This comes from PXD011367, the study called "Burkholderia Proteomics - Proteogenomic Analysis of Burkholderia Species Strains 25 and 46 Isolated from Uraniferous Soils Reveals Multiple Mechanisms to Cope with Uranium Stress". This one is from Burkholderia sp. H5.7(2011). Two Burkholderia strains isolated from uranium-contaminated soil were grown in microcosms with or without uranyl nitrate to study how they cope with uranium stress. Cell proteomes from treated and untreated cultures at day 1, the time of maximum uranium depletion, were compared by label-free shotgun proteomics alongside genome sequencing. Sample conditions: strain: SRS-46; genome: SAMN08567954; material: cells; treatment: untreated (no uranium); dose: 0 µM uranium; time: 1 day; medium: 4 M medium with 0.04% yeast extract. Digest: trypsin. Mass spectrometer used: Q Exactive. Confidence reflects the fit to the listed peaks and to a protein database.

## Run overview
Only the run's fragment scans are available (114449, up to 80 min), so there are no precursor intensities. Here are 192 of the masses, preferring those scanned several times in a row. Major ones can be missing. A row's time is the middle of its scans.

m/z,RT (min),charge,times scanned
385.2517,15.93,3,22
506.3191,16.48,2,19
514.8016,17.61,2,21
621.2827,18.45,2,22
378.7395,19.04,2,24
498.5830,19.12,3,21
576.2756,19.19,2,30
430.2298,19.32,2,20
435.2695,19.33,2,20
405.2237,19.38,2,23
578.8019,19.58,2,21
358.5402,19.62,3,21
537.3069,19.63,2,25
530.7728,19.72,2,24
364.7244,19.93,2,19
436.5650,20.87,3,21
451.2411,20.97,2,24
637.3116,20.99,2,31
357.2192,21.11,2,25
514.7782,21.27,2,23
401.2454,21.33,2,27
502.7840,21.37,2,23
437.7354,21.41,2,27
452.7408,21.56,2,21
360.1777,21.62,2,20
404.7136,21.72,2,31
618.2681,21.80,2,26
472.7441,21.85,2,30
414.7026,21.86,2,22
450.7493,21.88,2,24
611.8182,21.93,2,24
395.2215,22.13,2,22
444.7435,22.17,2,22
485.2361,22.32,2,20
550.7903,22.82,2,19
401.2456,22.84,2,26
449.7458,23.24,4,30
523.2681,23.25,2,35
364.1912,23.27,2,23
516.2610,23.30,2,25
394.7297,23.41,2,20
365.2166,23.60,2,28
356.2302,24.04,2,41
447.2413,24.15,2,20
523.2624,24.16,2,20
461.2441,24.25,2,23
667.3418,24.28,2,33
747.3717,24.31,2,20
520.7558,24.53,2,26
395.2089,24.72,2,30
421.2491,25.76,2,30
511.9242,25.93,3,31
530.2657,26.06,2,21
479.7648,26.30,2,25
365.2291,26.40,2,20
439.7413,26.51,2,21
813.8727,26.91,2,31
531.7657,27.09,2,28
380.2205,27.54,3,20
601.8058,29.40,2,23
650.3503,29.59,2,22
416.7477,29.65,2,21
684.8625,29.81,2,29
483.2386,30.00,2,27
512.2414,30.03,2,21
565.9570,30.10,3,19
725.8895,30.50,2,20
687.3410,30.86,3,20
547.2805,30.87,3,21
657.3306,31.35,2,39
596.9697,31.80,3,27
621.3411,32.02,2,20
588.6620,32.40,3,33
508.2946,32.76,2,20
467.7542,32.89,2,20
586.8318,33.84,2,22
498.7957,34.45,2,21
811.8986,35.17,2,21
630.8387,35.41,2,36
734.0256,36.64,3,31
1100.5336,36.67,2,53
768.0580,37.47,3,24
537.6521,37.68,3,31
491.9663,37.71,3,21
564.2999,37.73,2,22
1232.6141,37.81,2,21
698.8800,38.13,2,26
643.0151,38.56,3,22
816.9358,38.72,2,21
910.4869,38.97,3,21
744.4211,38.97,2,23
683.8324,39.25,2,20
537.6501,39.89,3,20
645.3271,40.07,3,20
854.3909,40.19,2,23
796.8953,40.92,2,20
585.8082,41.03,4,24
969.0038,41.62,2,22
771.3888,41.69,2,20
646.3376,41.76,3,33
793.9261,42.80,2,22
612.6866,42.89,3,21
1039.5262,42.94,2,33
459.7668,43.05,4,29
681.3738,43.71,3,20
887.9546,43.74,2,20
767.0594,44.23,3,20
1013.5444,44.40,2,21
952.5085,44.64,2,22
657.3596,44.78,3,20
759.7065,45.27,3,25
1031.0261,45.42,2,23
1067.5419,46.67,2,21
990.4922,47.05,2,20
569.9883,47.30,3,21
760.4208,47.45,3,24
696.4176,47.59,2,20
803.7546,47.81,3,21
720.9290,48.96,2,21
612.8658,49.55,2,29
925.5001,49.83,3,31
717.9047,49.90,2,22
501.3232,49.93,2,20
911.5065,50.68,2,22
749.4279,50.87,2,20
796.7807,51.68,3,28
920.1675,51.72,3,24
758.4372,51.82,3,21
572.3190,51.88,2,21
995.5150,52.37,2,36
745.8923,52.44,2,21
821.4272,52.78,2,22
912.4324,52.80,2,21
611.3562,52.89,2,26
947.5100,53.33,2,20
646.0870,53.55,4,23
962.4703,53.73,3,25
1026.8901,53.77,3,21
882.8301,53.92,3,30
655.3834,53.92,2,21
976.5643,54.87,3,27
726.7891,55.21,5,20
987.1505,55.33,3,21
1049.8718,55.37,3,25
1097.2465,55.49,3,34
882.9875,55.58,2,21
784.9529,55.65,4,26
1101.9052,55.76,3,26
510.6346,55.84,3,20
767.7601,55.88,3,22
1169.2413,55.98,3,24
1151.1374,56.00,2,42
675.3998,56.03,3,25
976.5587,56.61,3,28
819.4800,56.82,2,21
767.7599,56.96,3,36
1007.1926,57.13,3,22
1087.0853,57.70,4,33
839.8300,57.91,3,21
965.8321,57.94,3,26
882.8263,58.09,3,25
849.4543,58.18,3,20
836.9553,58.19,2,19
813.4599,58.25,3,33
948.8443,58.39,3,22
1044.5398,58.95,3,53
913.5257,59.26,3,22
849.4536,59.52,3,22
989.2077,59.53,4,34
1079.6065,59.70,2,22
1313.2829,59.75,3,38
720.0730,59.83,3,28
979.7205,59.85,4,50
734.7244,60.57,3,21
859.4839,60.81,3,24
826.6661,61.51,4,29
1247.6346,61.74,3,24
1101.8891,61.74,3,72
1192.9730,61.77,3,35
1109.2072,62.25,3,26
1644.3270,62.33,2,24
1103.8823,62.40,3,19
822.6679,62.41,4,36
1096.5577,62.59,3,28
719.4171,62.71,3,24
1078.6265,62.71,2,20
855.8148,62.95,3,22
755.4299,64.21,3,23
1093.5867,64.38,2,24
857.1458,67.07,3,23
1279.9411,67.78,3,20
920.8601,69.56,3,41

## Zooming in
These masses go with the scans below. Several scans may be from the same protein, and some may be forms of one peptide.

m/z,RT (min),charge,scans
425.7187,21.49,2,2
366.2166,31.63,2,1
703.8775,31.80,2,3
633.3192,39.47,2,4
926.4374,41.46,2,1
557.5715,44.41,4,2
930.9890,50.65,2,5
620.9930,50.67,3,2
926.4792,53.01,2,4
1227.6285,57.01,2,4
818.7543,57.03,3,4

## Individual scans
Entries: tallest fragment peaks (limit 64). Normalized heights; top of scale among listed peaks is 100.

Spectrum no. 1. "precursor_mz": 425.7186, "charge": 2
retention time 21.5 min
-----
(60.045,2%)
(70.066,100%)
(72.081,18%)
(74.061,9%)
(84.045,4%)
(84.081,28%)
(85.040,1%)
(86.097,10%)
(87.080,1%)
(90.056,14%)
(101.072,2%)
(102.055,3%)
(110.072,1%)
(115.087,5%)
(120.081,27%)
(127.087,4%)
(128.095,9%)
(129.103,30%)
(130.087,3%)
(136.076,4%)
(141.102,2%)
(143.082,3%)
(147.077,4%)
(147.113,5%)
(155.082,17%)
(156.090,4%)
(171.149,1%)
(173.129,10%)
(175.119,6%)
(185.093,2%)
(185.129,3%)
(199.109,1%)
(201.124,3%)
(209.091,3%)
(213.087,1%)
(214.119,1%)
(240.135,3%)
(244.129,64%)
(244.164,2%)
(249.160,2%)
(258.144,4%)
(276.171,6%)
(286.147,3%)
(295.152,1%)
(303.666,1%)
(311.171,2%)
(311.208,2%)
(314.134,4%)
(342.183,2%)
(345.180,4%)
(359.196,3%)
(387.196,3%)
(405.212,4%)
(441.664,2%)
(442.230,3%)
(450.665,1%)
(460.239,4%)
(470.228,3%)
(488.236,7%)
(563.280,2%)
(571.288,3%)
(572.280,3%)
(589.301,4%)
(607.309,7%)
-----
Proposed sequence: FKETTPGA (0.99)
Fragment ions: immonium P (70.066) | y3 (244.129) | immonium K-NH3 (84.081) | immonium F (120.081) | internal PG (155.082) | y1 (90.056) | immonium T (74.061) | b5 (607.309) | b2 (276.171) | b5-H2O (589.301) | internal KETT (460.239) | internal PG-CO (127.087) | b3 (405.212) | internal KE (258.144) | y4 (345.180) | y2 (147.077) | immonium E-H2O (84.045) | internal KET (359.196) | internal KE-H2O (240.135) | immonium E (102.055) | internal TP (199.109) | b5-H2O^2+ (295.152)

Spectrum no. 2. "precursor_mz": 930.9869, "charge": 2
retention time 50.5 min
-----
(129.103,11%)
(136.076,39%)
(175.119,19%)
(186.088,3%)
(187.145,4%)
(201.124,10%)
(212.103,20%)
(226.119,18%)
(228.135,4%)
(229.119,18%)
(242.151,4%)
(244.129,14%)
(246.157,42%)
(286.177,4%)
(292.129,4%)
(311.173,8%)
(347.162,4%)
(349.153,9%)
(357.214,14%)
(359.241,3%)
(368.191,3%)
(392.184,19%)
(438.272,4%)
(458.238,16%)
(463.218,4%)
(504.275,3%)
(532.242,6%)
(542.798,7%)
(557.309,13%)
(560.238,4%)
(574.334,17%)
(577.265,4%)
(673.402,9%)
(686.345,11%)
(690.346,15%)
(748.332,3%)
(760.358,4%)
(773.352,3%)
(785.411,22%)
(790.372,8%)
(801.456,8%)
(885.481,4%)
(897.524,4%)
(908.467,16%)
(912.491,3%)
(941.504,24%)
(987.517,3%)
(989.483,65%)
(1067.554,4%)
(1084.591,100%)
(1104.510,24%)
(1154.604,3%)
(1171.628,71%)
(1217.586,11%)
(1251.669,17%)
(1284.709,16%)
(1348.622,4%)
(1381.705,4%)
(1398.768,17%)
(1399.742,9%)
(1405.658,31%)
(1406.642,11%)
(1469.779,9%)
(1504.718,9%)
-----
Proposed sequence: DLYANLSPWQVSQIAR (0.99)
Fragment ions: y9 (1084.591) | y10 (1171.628) | y2 (246.157) | immonium Y (136.076) | y1 (175.119) | b3 (392.184) | b2 (229.119) | y12 (1398.768) | y5 (574.334) | y11 (1284.709) | b6 (690.346) | y5-NH3 (557.309) | a2 (201.124) | internal YAN (349.153) | y13 (1469.779) | y6 (673.402) | y7 (801.456) | y9^2+ (542.798) | b4 (463.218) | b5 (577.265) | y12-NH3 (1381.705) | internal QI (242.151) | b5-NH3 (560.238) | internal NL (228.135) | b7-NH3 (760.358) | y9-NH3 (1067.554) | y10-NH3 (1154.604) | internal AN (186.088) | y3 (359.241)

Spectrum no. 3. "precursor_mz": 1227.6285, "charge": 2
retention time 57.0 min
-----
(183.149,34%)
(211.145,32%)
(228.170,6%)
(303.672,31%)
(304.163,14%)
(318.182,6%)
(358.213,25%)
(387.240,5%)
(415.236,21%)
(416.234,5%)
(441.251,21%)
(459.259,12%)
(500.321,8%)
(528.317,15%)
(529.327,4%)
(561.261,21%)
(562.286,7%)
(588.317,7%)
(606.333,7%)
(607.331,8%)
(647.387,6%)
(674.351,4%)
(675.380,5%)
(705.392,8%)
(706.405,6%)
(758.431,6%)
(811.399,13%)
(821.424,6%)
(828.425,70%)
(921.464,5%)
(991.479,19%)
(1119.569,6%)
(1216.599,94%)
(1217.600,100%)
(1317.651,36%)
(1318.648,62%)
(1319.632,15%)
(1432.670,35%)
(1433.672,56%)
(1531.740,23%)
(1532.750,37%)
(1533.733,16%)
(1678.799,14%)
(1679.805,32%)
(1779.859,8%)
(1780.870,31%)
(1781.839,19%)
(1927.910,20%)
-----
Proposed sequence: FGLPIFTFVDTPGAYPGIGAEER (0.99)
Fragment ions: y12 13C (1217.600) | y12 (1216.599) | y8 (828.425) | y14 13C (1433.672) | y15 13C (1532.750) | y13 (1317.651) | y14 (1432.670) | internal LP-CO (183.149) | internal LP (211.145) | b17 (1780.870) | internal PIF (358.213) | y15 (1531.740) | b4 (415.236) | y5 (561.261) | y9 (991.479) | b5 (528.317) | y2 (304.163) | y16 (1678.799) | y8-NH3 (811.399) | internal PIFT (459.259) | a5 (500.321) | y17 (1779.859) | internal PIFTF (606.333) | b10-H2O (1119.569) | b3 (318.182) | b7-H2O (758.431) | b6 (675.380) | a4 (387.240) | y6 (674.351)

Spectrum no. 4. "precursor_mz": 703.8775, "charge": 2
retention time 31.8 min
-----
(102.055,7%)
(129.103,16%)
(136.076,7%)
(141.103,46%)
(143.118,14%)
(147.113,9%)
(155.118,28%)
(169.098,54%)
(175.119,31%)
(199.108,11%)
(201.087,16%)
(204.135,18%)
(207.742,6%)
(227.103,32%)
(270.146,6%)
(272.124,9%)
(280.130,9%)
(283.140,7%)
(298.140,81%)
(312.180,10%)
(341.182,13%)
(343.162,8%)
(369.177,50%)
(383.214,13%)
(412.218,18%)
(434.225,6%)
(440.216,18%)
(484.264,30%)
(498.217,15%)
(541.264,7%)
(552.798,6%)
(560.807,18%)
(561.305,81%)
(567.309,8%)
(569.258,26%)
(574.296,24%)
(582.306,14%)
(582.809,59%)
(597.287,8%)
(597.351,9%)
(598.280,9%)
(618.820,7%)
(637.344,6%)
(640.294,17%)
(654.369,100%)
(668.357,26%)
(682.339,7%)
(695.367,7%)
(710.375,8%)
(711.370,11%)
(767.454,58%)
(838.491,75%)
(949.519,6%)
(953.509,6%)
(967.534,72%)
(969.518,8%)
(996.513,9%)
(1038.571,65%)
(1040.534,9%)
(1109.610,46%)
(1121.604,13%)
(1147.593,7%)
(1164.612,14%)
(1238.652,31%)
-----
Proposed sequence: APEAAEALGLTAHR (0.99)
Fragment ions: y6 (654.369) | b3 (298.140) | y8 (838.491) | y9 (967.534) | y10 (1038.571) | y7 (767.454) | b2 (169.098) | b4 (369.177) | a2 (141.103) | y11 (1109.610) | internal PE (227.103) | y12 (1238.652) | y1 (175.119) | y4 (484.264) | b6 (569.258) | y13^2+ (668.357) | b5 (440.216) | a5 (412.218) | b7 (640.294) | internal EA (201.087) | internal PEAAE (498.217) | a4 (341.182) | y3 (383.214) | internal PE-CO (199.108) | y2 (312.180) | y5 (597.351) | b3-H2O (280.130) | internal EAA (272.124) | internal AAEA (343.162) | immonium E (102.055) | a6 (541.264) | precursor-NH3^2+ (695.367) | y6-NH3 (637.344) | a3 (270.146) | y9-H2O (949.519)

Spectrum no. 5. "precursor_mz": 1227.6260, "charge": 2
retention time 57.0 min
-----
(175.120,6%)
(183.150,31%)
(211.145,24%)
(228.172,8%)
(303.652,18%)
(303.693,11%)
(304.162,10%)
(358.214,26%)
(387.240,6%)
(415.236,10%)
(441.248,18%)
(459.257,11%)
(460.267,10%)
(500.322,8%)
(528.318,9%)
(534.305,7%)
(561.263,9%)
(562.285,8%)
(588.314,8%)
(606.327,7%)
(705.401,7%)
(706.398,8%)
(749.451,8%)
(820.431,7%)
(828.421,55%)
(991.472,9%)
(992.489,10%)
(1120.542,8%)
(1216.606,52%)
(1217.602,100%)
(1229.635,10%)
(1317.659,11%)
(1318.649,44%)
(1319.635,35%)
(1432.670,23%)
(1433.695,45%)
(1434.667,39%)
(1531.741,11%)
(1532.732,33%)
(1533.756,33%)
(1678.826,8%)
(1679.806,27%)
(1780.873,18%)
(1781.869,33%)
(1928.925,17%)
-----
Same precursor as scan 3 and at about the same time. Shared peaks include scan 3's y5, y8, y9, y12, y13, y14, y15 and y16.
Proposed sequence: FGLPIFTFVDTPGAYPGIGAEER (0.99)
Fragment ions: y8 (828.421) | y12 (1216.606) | b17 13C (1781.869) | internal PIF (358.214) | y14 (1432.670) | b17 (1780.873) | y13 (1317.659) | y15 (1531.741) | internal PIFT (459.257) | y2 (304.162) | b4 (415.236) | y9 (991.472) | y5 (561.263) | b5 (528.318) | a5 (500.322) | y16 (1678.826) | internal PIFTFV (705.401) | internal PIFTF (606.327) | y1 (175.120) | a4 (387.240)

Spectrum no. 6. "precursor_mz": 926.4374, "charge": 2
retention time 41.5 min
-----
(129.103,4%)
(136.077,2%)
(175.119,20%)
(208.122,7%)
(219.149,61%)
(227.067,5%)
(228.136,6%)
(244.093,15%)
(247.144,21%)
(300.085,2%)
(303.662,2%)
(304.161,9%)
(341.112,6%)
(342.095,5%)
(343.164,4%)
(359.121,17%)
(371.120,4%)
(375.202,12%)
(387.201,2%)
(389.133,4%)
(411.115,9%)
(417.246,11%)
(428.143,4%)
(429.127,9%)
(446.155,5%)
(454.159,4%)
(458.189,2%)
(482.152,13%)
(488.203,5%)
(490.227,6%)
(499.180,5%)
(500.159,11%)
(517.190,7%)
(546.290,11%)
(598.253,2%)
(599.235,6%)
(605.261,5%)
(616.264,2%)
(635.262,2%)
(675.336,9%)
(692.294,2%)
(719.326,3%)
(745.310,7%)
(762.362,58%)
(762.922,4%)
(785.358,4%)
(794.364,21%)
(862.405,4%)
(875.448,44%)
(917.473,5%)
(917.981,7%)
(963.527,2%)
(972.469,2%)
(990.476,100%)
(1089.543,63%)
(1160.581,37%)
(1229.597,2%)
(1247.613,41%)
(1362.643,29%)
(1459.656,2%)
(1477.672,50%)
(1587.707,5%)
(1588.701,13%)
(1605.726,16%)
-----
Proposed sequence: FVQDDSAVDISEEIER (0.99)
Fragment ions: y8 (990.476) | y9 (1089.543) | a2 (219.149) | y6 (762.362) | y13 (1477.672) | y7 (875.448) | y11 (1247.613) | y10 (1160.581) | y12 (1362.643) | b2 (247.144) | y14-H2O^2+ (794.364) | y1 (175.119) | internal QDD (359.121) | y14 (1605.726) | internal QD (244.093) | y14-NH3 (1588.701) | b3 (375.202) | y3 (417.246) | y4 (546.290) | y5 (675.336) | y2 (304.161) | b7-H2O (745.310) | b4 (490.227) | internal VQ (228.136) | b5 (605.261) | internal QDDS (446.155) | y14-H2O (1587.707) | internal VQD (343.164) | b8 (862.405) | internal DDSA (389.133) | y8-H2O (972.469) | internal VQDD (458.189) | y13-H2O (1459.656) | b6 (692.294) | y11-H2O (1229.597)

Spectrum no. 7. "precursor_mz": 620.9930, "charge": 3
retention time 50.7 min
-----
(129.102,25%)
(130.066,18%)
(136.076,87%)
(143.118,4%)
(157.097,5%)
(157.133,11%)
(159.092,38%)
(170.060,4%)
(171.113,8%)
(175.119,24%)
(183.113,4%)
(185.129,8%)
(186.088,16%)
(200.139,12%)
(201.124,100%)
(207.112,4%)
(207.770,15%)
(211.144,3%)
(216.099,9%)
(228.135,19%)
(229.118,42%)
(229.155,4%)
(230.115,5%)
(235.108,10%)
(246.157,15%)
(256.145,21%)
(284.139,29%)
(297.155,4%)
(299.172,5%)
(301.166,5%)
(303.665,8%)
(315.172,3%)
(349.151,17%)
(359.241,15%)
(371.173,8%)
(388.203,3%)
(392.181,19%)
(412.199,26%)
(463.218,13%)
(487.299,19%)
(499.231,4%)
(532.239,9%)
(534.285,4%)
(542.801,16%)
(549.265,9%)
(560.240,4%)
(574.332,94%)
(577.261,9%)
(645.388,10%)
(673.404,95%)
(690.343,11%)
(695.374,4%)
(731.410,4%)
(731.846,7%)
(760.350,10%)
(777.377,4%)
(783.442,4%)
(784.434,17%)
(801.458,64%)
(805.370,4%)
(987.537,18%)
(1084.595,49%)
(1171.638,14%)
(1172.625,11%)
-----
The same neutral mass as scan 2, at another charge and at about the same time. Shared peaks include scan 2's y2, y3, y5, y6, y7, y9, y9^2+ and y10.
Proposed sequence: DLYANLSPWQVSQIAR (0.99)
Fragment ions: a2 (201.124) | y6 (673.404) | y5 (574.332) | immonium Y (136.076) | y7 (801.458) | y9 (1084.595) | b2 (229.118) | immonium W (159.092) | internal PW (284.139) | internal PWQ (412.199) | y1 (175.119) | internal PW-CO (256.145) | y4 (487.299) | internal NL (228.135) | b3 (392.181) | y8 (987.537) | internal YAN (349.151) | y7-NH3 (784.434) | internal AN (186.088) | y9^2+ (542.801) | y2 (246.157) | y3 (359.241) | y10 (1171.638) | b4 (463.218) | internal NL-CO (200.139) | internal IA-CO (157.133) | b6 (690.343) | internal YA (235.108) | b7-NH3 (760.350) | a5 (549.265) | b5 (577.261) | internal SQ (216.099) | internal IA (185.129) | internal SPW (371.173) | internal ANL (299.172) | y7-H2O (783.442) | internal YA-CO (207.112) | internal SPWQ (499.231) | b5-NH3 (560.240) | b7 (777.377) | y9-NH3^2+ (534.285)

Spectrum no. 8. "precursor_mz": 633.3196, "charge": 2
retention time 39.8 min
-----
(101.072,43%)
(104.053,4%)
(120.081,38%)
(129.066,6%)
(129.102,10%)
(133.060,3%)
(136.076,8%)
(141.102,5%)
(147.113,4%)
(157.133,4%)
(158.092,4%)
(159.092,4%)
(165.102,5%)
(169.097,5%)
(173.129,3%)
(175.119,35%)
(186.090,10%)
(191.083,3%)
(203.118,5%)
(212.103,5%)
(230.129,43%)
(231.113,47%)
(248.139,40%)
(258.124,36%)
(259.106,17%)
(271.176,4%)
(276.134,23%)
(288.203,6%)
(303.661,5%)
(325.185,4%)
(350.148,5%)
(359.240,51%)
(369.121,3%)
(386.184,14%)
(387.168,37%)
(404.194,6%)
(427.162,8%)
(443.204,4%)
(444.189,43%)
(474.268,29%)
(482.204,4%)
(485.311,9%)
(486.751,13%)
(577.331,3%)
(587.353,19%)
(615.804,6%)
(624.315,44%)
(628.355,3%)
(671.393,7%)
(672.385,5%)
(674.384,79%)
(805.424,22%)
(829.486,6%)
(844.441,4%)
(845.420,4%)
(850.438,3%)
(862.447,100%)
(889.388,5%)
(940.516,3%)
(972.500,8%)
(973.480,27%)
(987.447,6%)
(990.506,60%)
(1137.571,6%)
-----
Proposed sequence: QFQGMSIDALR (0.99)
Fragment ions: y8 (862.447) | y6 (674.384) | y9 (990.506) | y3 (359.240) | precursor-H2O^2+ (624.315) | a1 (101.072) | b4-NH3 (444.189) | a2 (248.139) | immonium F (120.081) | b3-NH3 (387.168) | b2-H2O (258.124) | y1 (175.119) | y4 (474.268) | y9-NH3 (973.480) | b2 (276.134) | y7 (805.424) | y5 (587.353) | b2-NH3 (259.106) | b3-H2O (386.184) | y9-H2O^2+ (486.751) | y9-H2O (972.500) | y10 (1137.571) | b3 (404.194) | y2 (288.203) | b8-H2O (889.388) | y1-NH3 (158.092) | b4-H2O (443.204) | immonium M (104.053) | y8-H2O (844.441) | y2-NH3 (271.176) | y8-NH3 (845.420)

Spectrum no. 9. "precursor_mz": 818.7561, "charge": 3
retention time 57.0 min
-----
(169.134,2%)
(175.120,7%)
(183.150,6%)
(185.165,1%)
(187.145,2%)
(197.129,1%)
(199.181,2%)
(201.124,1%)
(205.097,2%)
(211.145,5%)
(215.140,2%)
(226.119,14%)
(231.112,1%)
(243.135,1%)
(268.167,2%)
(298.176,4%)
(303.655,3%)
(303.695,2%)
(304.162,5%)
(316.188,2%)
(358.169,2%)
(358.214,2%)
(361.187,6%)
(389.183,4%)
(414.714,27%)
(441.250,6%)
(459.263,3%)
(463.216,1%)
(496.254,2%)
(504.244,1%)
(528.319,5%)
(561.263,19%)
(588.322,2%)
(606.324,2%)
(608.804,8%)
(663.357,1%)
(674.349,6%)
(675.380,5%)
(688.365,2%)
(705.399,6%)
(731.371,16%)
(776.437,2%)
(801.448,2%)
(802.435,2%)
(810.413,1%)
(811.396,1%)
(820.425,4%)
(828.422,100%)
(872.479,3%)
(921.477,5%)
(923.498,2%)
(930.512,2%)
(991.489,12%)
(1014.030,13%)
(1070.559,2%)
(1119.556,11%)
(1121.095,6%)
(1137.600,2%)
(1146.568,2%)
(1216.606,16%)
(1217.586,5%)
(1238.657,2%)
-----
Same neutral mass as scan 3, in a different charge state and at about the same time. Recurring here: scan 3's b5, b6, y2, y5, y6, y8, y9 and y12.
Proposed sequence: FGLPIFTFVDTPGAYPGIGAEER (0.99)
Fragment ions: y8 (828.422) | y8^2+ (414.714) | y5 (561.263) | y7 (731.371) | y12 (1216.606) | internal PGA (226.119) | y9 (991.489) | y11 (1119.556) | y12^2+ (608.804) | y1 (175.120) | y6 (674.349) | internal LP-CO (183.150) | internal PIFTFV (705.399) | y2 (304.162) | internal LP (211.145) | b5 (528.319) | b6 (675.380) | internal PGAY (389.183) | internal PIFT (459.263) | internal GLP (268.167) | y9^2+ (496.254) | internal PIF (358.214) | b7 (776.437) | b10 (1137.600) | b2 (205.097) | b11 (1238.657) | b8 (923.498) | y8-H2O (810.413) | y8-NH3 (811.396) | internal TFVD (463.216) | y4 (504.244)

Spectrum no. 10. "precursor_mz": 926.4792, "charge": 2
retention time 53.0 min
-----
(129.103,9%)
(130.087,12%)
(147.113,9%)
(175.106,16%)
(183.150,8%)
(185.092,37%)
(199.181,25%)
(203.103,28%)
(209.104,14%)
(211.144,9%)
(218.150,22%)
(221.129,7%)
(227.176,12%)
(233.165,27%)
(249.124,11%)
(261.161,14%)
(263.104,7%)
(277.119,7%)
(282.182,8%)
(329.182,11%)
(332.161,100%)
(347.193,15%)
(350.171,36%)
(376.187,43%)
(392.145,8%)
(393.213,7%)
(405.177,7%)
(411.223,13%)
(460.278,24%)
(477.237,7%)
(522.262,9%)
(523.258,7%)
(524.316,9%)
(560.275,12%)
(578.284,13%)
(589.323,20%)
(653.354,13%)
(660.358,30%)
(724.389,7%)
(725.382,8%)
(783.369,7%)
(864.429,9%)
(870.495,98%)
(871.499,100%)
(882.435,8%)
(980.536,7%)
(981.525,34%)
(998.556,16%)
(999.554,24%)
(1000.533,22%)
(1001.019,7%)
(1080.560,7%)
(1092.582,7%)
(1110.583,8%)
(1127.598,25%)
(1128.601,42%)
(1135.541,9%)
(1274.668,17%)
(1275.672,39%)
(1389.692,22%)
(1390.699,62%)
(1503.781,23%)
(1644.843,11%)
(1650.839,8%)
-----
Proposed sequence: TTFLDFEQPIAELEAK (0.99)
Fragment ions: y8 13C (871.499) | b3-H2O (332.161) | y8 (870.495) | internal FLD (376.187) | b2-H2O (185.092) | b3 (350.171) | y9-NH3 (981.525) | y6 (660.358) | b2 (203.103) | internal FL-CO (233.165) | y10 (1127.598) | y4 (460.278) | y12 (1389.692) | y2 (218.150) | y5 (589.323) | y11 (1274.668) | y9 (998.556) | a2 (175.106) | y3 (347.193) | internal FL (261.161) | internal PIAELE (653.354) | internal PIAE (411.223) | b5 (578.284) | b5-H2O (560.275) | y1-NH3 (130.087) | y3-H2O (329.182) | internal TF (249.124) | internal PI (211.144) | y1 (147.113) | y1-H2O (129.103) | internal DFE (392.145) | internal PI-CO (183.150) | internal PIA (282.182) | internal FEQ (405.177) | internal TFLD (477.237) | y9-H2O (980.536) | internal FE (277.119) | internal DF (263.104) | internal TF-CO (221.129) | internal FLDF (523.258)

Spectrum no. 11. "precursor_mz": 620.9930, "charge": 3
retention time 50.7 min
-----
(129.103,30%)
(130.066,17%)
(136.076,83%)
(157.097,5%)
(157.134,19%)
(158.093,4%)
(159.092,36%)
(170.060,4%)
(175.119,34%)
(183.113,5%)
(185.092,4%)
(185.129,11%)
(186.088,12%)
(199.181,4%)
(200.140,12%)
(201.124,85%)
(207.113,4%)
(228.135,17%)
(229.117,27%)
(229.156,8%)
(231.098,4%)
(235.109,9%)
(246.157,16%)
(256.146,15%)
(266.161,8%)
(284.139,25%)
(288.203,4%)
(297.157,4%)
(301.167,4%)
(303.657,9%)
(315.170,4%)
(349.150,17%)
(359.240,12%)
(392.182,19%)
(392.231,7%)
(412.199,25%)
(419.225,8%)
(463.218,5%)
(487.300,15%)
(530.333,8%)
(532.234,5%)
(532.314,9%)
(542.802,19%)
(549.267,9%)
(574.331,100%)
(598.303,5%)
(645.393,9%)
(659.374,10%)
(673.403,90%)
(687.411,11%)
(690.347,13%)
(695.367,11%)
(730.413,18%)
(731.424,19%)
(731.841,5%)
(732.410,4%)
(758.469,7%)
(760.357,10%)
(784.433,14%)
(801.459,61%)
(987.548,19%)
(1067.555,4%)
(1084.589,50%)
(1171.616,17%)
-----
Same precursor as scan 7 and at about the same time. Shared peaks include scan 7's y4, y5, y6, y7, y8, y9, y9^2+ and y10.
Proposed sequence: DLYANLSPWQVSQIAR (0.99)
Fragment ions: y5 (574.331) | y6 (673.403) | a2 (201.124) | immonium Y (136.076) | y7 (801.459) | y9 (1084.589) | immonium W (159.092) | y1 (175.119) | b2 (229.117) | internal PWQ (412.199) | internal PW (284.139) | b3 (392.182) | internal IA-CO (157.134) | y8 (987.548) | y9^2+ (542.802) | internal NL (228.135) | internal YAN (349.150) | y10 (1171.616) | y2 (246.157) | internal PW-CO (256.146) | y4 (487.300) | y7-NH3 (784.433) | b6 (690.347) | internal NL-CO (200.140) | y3 (359.240) | internal AN (186.088) | internal IA (185.129) | b7-NH3 (760.357) | internal YA (235.109) | y7-H2O^2+ (392.231) | internal SP-CO (157.097) | internal PWQVS (598.303) | b4 (463.218) | y9-NH3 (1067.555) | internal SP (185.092) | y1-NH3 (158.093) | internal YA-CO (207.113)

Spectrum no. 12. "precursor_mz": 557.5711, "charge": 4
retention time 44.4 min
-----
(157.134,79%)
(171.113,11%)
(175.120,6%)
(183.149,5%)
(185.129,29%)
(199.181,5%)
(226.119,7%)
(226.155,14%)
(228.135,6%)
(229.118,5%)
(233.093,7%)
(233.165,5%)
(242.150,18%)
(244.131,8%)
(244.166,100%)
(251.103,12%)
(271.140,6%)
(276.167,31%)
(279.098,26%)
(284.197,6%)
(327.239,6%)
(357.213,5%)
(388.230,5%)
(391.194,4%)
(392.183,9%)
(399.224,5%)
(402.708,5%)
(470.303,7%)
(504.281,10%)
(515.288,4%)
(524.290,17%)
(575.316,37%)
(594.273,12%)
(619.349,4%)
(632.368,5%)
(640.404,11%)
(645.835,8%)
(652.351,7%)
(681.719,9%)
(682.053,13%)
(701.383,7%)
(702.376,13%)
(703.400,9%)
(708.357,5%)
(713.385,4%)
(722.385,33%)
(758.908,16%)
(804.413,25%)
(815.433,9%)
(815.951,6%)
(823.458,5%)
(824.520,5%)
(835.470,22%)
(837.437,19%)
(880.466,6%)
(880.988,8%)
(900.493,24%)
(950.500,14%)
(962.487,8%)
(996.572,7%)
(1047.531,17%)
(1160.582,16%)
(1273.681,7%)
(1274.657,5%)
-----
Proposed sequence: ALGLIDKIINEPLGGAHRDPK (0.99)
Fragment ions: y2 (244.166) | a2 (157.134) | b2 (185.129) | y8 (837.437) | b3 (242.150) | y10^2+ (524.290) | y14^2+ (758.908) | y2-H2O (226.155) | y9 (950.500) | y13^2+ (702.376) | y19^3+ 13C (682.053) | internal LG (171.113) | y19^3+ (681.719) | y12^2+ (645.835) | internal DK (244.131) | y5 (652.351) | internal IN (228.135) | y16^2+ (880.466) | internal LGL (284.197) | b8 (824.520) | internal ID (229.118) | internal IDK (357.213) | internal GLID (399.224) | y4 (515.288)

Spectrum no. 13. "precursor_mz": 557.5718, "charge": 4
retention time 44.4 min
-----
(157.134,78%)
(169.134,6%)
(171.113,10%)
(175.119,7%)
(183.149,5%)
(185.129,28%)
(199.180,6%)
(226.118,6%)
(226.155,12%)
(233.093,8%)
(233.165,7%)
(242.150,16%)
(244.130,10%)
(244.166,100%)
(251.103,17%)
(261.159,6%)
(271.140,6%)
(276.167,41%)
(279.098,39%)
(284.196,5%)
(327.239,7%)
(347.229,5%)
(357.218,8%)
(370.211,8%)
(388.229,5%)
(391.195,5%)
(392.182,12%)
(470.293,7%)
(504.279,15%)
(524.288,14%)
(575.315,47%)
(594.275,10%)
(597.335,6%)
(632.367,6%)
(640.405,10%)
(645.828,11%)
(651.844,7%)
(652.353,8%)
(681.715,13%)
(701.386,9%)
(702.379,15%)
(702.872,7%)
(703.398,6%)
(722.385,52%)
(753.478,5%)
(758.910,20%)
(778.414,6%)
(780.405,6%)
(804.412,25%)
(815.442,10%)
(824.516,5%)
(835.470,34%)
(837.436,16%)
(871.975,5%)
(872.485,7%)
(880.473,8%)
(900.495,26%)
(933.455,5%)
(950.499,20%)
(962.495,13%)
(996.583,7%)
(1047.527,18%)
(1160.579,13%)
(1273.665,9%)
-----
Same precursor as scan 12 and at about the same time. Shared peaks include scan 12's y8, y9, y10^2+, y12^2+, y13^2+, y14^2+, y16^2+ and y19^3+.
Proposed sequence: ALGLIDKIINEPLGGAHRDPK (0.99)
Fragment ions: y2 (244.166) | a2 (157.134) | b2 (185.129) | y14^2+ (758.910) | y9 (950.499) | b3 (242.150) | y8 (837.436) | y13^2+ (702.379) | y10^2+ (524.288) | y19^3+ (681.715) | y2-H2O (226.155) | y12^2+ (645.828) | y5 (652.353) | y16^2+ (880.473) | internal LIDK (470.293) | y7 (780.405) | internal LGL (284.196) | y16-NH3^2+ (871.975) | b8 (824.516)

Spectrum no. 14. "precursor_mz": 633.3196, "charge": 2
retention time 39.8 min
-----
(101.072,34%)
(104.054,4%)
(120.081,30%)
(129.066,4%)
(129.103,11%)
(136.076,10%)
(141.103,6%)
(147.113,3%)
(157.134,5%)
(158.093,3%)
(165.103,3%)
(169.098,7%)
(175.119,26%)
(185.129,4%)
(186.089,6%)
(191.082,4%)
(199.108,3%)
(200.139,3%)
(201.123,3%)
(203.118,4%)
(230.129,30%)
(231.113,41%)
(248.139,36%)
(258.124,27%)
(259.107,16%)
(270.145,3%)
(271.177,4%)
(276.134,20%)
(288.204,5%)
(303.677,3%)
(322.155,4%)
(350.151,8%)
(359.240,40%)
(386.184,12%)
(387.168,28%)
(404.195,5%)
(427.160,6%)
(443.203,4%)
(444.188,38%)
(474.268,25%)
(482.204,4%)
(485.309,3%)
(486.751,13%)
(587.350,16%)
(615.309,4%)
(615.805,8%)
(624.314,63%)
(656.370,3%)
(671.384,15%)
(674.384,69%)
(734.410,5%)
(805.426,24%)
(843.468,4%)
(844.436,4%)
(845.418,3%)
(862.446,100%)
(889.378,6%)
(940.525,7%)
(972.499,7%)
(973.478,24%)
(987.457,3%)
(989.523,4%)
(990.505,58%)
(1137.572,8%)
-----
Same precursor as scan 8 and at about the same time. Recurring here: that scan's y3, y4, y5, y6, y7, y8, y9 and y10.
Proposed sequence: QFQGMSIDALR (0.99)
Fragment ions: y8 (862.446) | y6 (674.384) | precursor-H2O^2+ (624.314) | y9 (990.505) | y3 (359.240) | b4-NH3 (444.188) | a2 (248.139) | a1 (101.072) | immonium F (120.081) | b3-NH3 (387.168) | b2-H2O (258.124) | y1 (175.119) | y4 (474.268) | y9-NH3 (973.478) | y7 (805.426) | b2 (276.134) | b2-NH3 (259.107) | y5 (587.350) | y9-H2O^2+ (486.751) | b3-H2O (386.184) | y10 (1137.572) | y9-H2O (972.499) | internal QG (186.089) | internal AL-CO (157.134) | b3 (404.195) | y2 (288.204) | immonium M (104.054) | y2-NH3 (271.177) | y8-H2O (844.436) | internal AL (185.129) | b4-H2O (443.203) | y1-NH3 (158.093) | internal SI (201.123) | y6-H2O (656.370) | y8-NH3 (845.418)

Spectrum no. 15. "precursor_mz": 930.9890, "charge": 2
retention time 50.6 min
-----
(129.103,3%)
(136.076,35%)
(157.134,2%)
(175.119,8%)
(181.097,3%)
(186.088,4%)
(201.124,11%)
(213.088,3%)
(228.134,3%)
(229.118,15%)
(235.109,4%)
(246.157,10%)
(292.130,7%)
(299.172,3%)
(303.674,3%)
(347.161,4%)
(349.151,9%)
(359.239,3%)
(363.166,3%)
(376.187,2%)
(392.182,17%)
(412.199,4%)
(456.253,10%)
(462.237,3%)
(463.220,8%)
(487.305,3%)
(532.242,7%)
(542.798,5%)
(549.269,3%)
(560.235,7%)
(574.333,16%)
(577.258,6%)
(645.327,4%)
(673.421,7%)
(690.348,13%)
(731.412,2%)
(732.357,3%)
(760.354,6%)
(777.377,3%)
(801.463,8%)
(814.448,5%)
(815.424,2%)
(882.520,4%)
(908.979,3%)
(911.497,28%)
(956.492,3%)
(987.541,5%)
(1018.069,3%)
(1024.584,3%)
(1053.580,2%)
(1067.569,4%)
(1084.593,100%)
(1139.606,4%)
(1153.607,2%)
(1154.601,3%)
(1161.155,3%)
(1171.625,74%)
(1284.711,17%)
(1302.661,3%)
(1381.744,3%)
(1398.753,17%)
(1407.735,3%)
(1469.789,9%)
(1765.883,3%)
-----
The same precursor as scan 2 and at about the same time. Shared peaks include that scan's y5, y7, y9, y9^2+, y10, y11, y12 and y13.
Proposed sequence: DLYANLSPWQVSQIAR (0.99)
Fragment ions: y9 (1084.593) | y10 (1171.625) | immonium Y (136.076) | y12 (1398.753) | y11 (1284.711) | b3 (392.182) | y5 (574.333) | b2 (229.118) | b6 (690.348) | a2 (201.124) | y2 (246.157) | y13 (1469.789) | internal YAN (349.151) | y1 (175.119) | y7 (801.463) | b4 (463.220) | b5-NH3 (560.235) | b5 (577.258) | b7-NH3 (760.354) | y8 (987.541) | y9^2+ (542.798) | internal PWQ (412.199) | internal YA (235.109) | y9-NH3 (1067.569) | internal AN (186.088) | internal NL (228.134) | b7 (777.377) | internal LYAN (462.237) | y3 (359.239) | y10-NH3 (1154.601) | a5 (549.269) | internal ANL (299.172) | y10-H2O (1153.607)

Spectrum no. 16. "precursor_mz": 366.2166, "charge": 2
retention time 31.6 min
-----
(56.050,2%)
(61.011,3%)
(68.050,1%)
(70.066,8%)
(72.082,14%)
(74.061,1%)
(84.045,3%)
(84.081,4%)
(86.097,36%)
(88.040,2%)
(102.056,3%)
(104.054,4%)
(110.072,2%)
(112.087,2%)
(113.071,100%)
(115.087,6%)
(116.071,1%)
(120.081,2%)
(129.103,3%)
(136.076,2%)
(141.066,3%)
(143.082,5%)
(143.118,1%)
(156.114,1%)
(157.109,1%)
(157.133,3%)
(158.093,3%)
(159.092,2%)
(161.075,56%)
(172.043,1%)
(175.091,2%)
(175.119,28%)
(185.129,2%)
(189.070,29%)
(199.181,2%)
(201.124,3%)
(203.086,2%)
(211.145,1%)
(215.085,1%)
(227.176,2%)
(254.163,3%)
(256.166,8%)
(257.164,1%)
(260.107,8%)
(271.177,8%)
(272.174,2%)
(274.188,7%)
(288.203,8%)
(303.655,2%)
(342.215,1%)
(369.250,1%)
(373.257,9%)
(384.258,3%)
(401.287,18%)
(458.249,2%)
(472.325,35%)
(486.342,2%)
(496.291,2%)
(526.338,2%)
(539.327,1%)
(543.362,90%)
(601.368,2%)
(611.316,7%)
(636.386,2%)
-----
Proposed sequence: GMAALLR (0.99)
Fragment ions: y5 (543.362) | a2 (161.075) | immonium L/I (86.097) | y4 (472.325) | b2 (189.070) | y1 (175.119) | y3 (401.287) | y2-NH3 (271.177) | b3 (260.107) | y2 (288.203) | internal AAL (256.166) | internal AA-CO (115.087) | internal AA (143.082) | immonium M (104.054) | y1-NH3 (158.093) | y3-NH3 (384.258) | internal AL-CO (157.133) | y5-NH3 (526.338) | internal AL (185.129) | internal LL-CO (199.181) | immonium R-NH3 (112.087) | internal MA-CO (175.091) | internal MA (203.086) | internal LL (227.176) | y1-H2O (157.109) | internal AALL (369.250)

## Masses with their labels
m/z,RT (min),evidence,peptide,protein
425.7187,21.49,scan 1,FKETTPGA,accA
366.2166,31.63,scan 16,GMAALLR,accA
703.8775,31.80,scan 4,APEAAEALGLTAHR,accA
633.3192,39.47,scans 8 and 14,QFQGMSIDALR,accA
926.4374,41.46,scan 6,FVQDDSAVDISEEIER,accA
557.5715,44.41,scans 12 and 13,ALGLIDKIINEPLGGAHRDPK,accA
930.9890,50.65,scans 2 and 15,DLYANLSPWQVSQIAR,accA
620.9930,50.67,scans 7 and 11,DLYANLSPWQVSQIAR,accA
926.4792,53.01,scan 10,TTFLDFEQPIAELEAK,accA
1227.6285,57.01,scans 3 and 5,FGLPIFTFVDTPGAYPGIGAEER,accA
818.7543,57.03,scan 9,FGLPIFTFVDTPGAYPGIGAEER,accA

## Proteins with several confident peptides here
- Scans 1, 2, 3, 4, 5, 6, 7, 8, 9, 10, 11, 12, 13, 14, 15 and 16: 9 peptides of Acetyl-coenzyme A carboxylase carboxyl transferase subunit alpha (accA, A0A095G3F6, Burkholderia cepacia). These scans cover residues 3-18, 24-39, 50-65, 150-172, 241-254, 257-284, 293-303 and 316-323 of its 323 residues.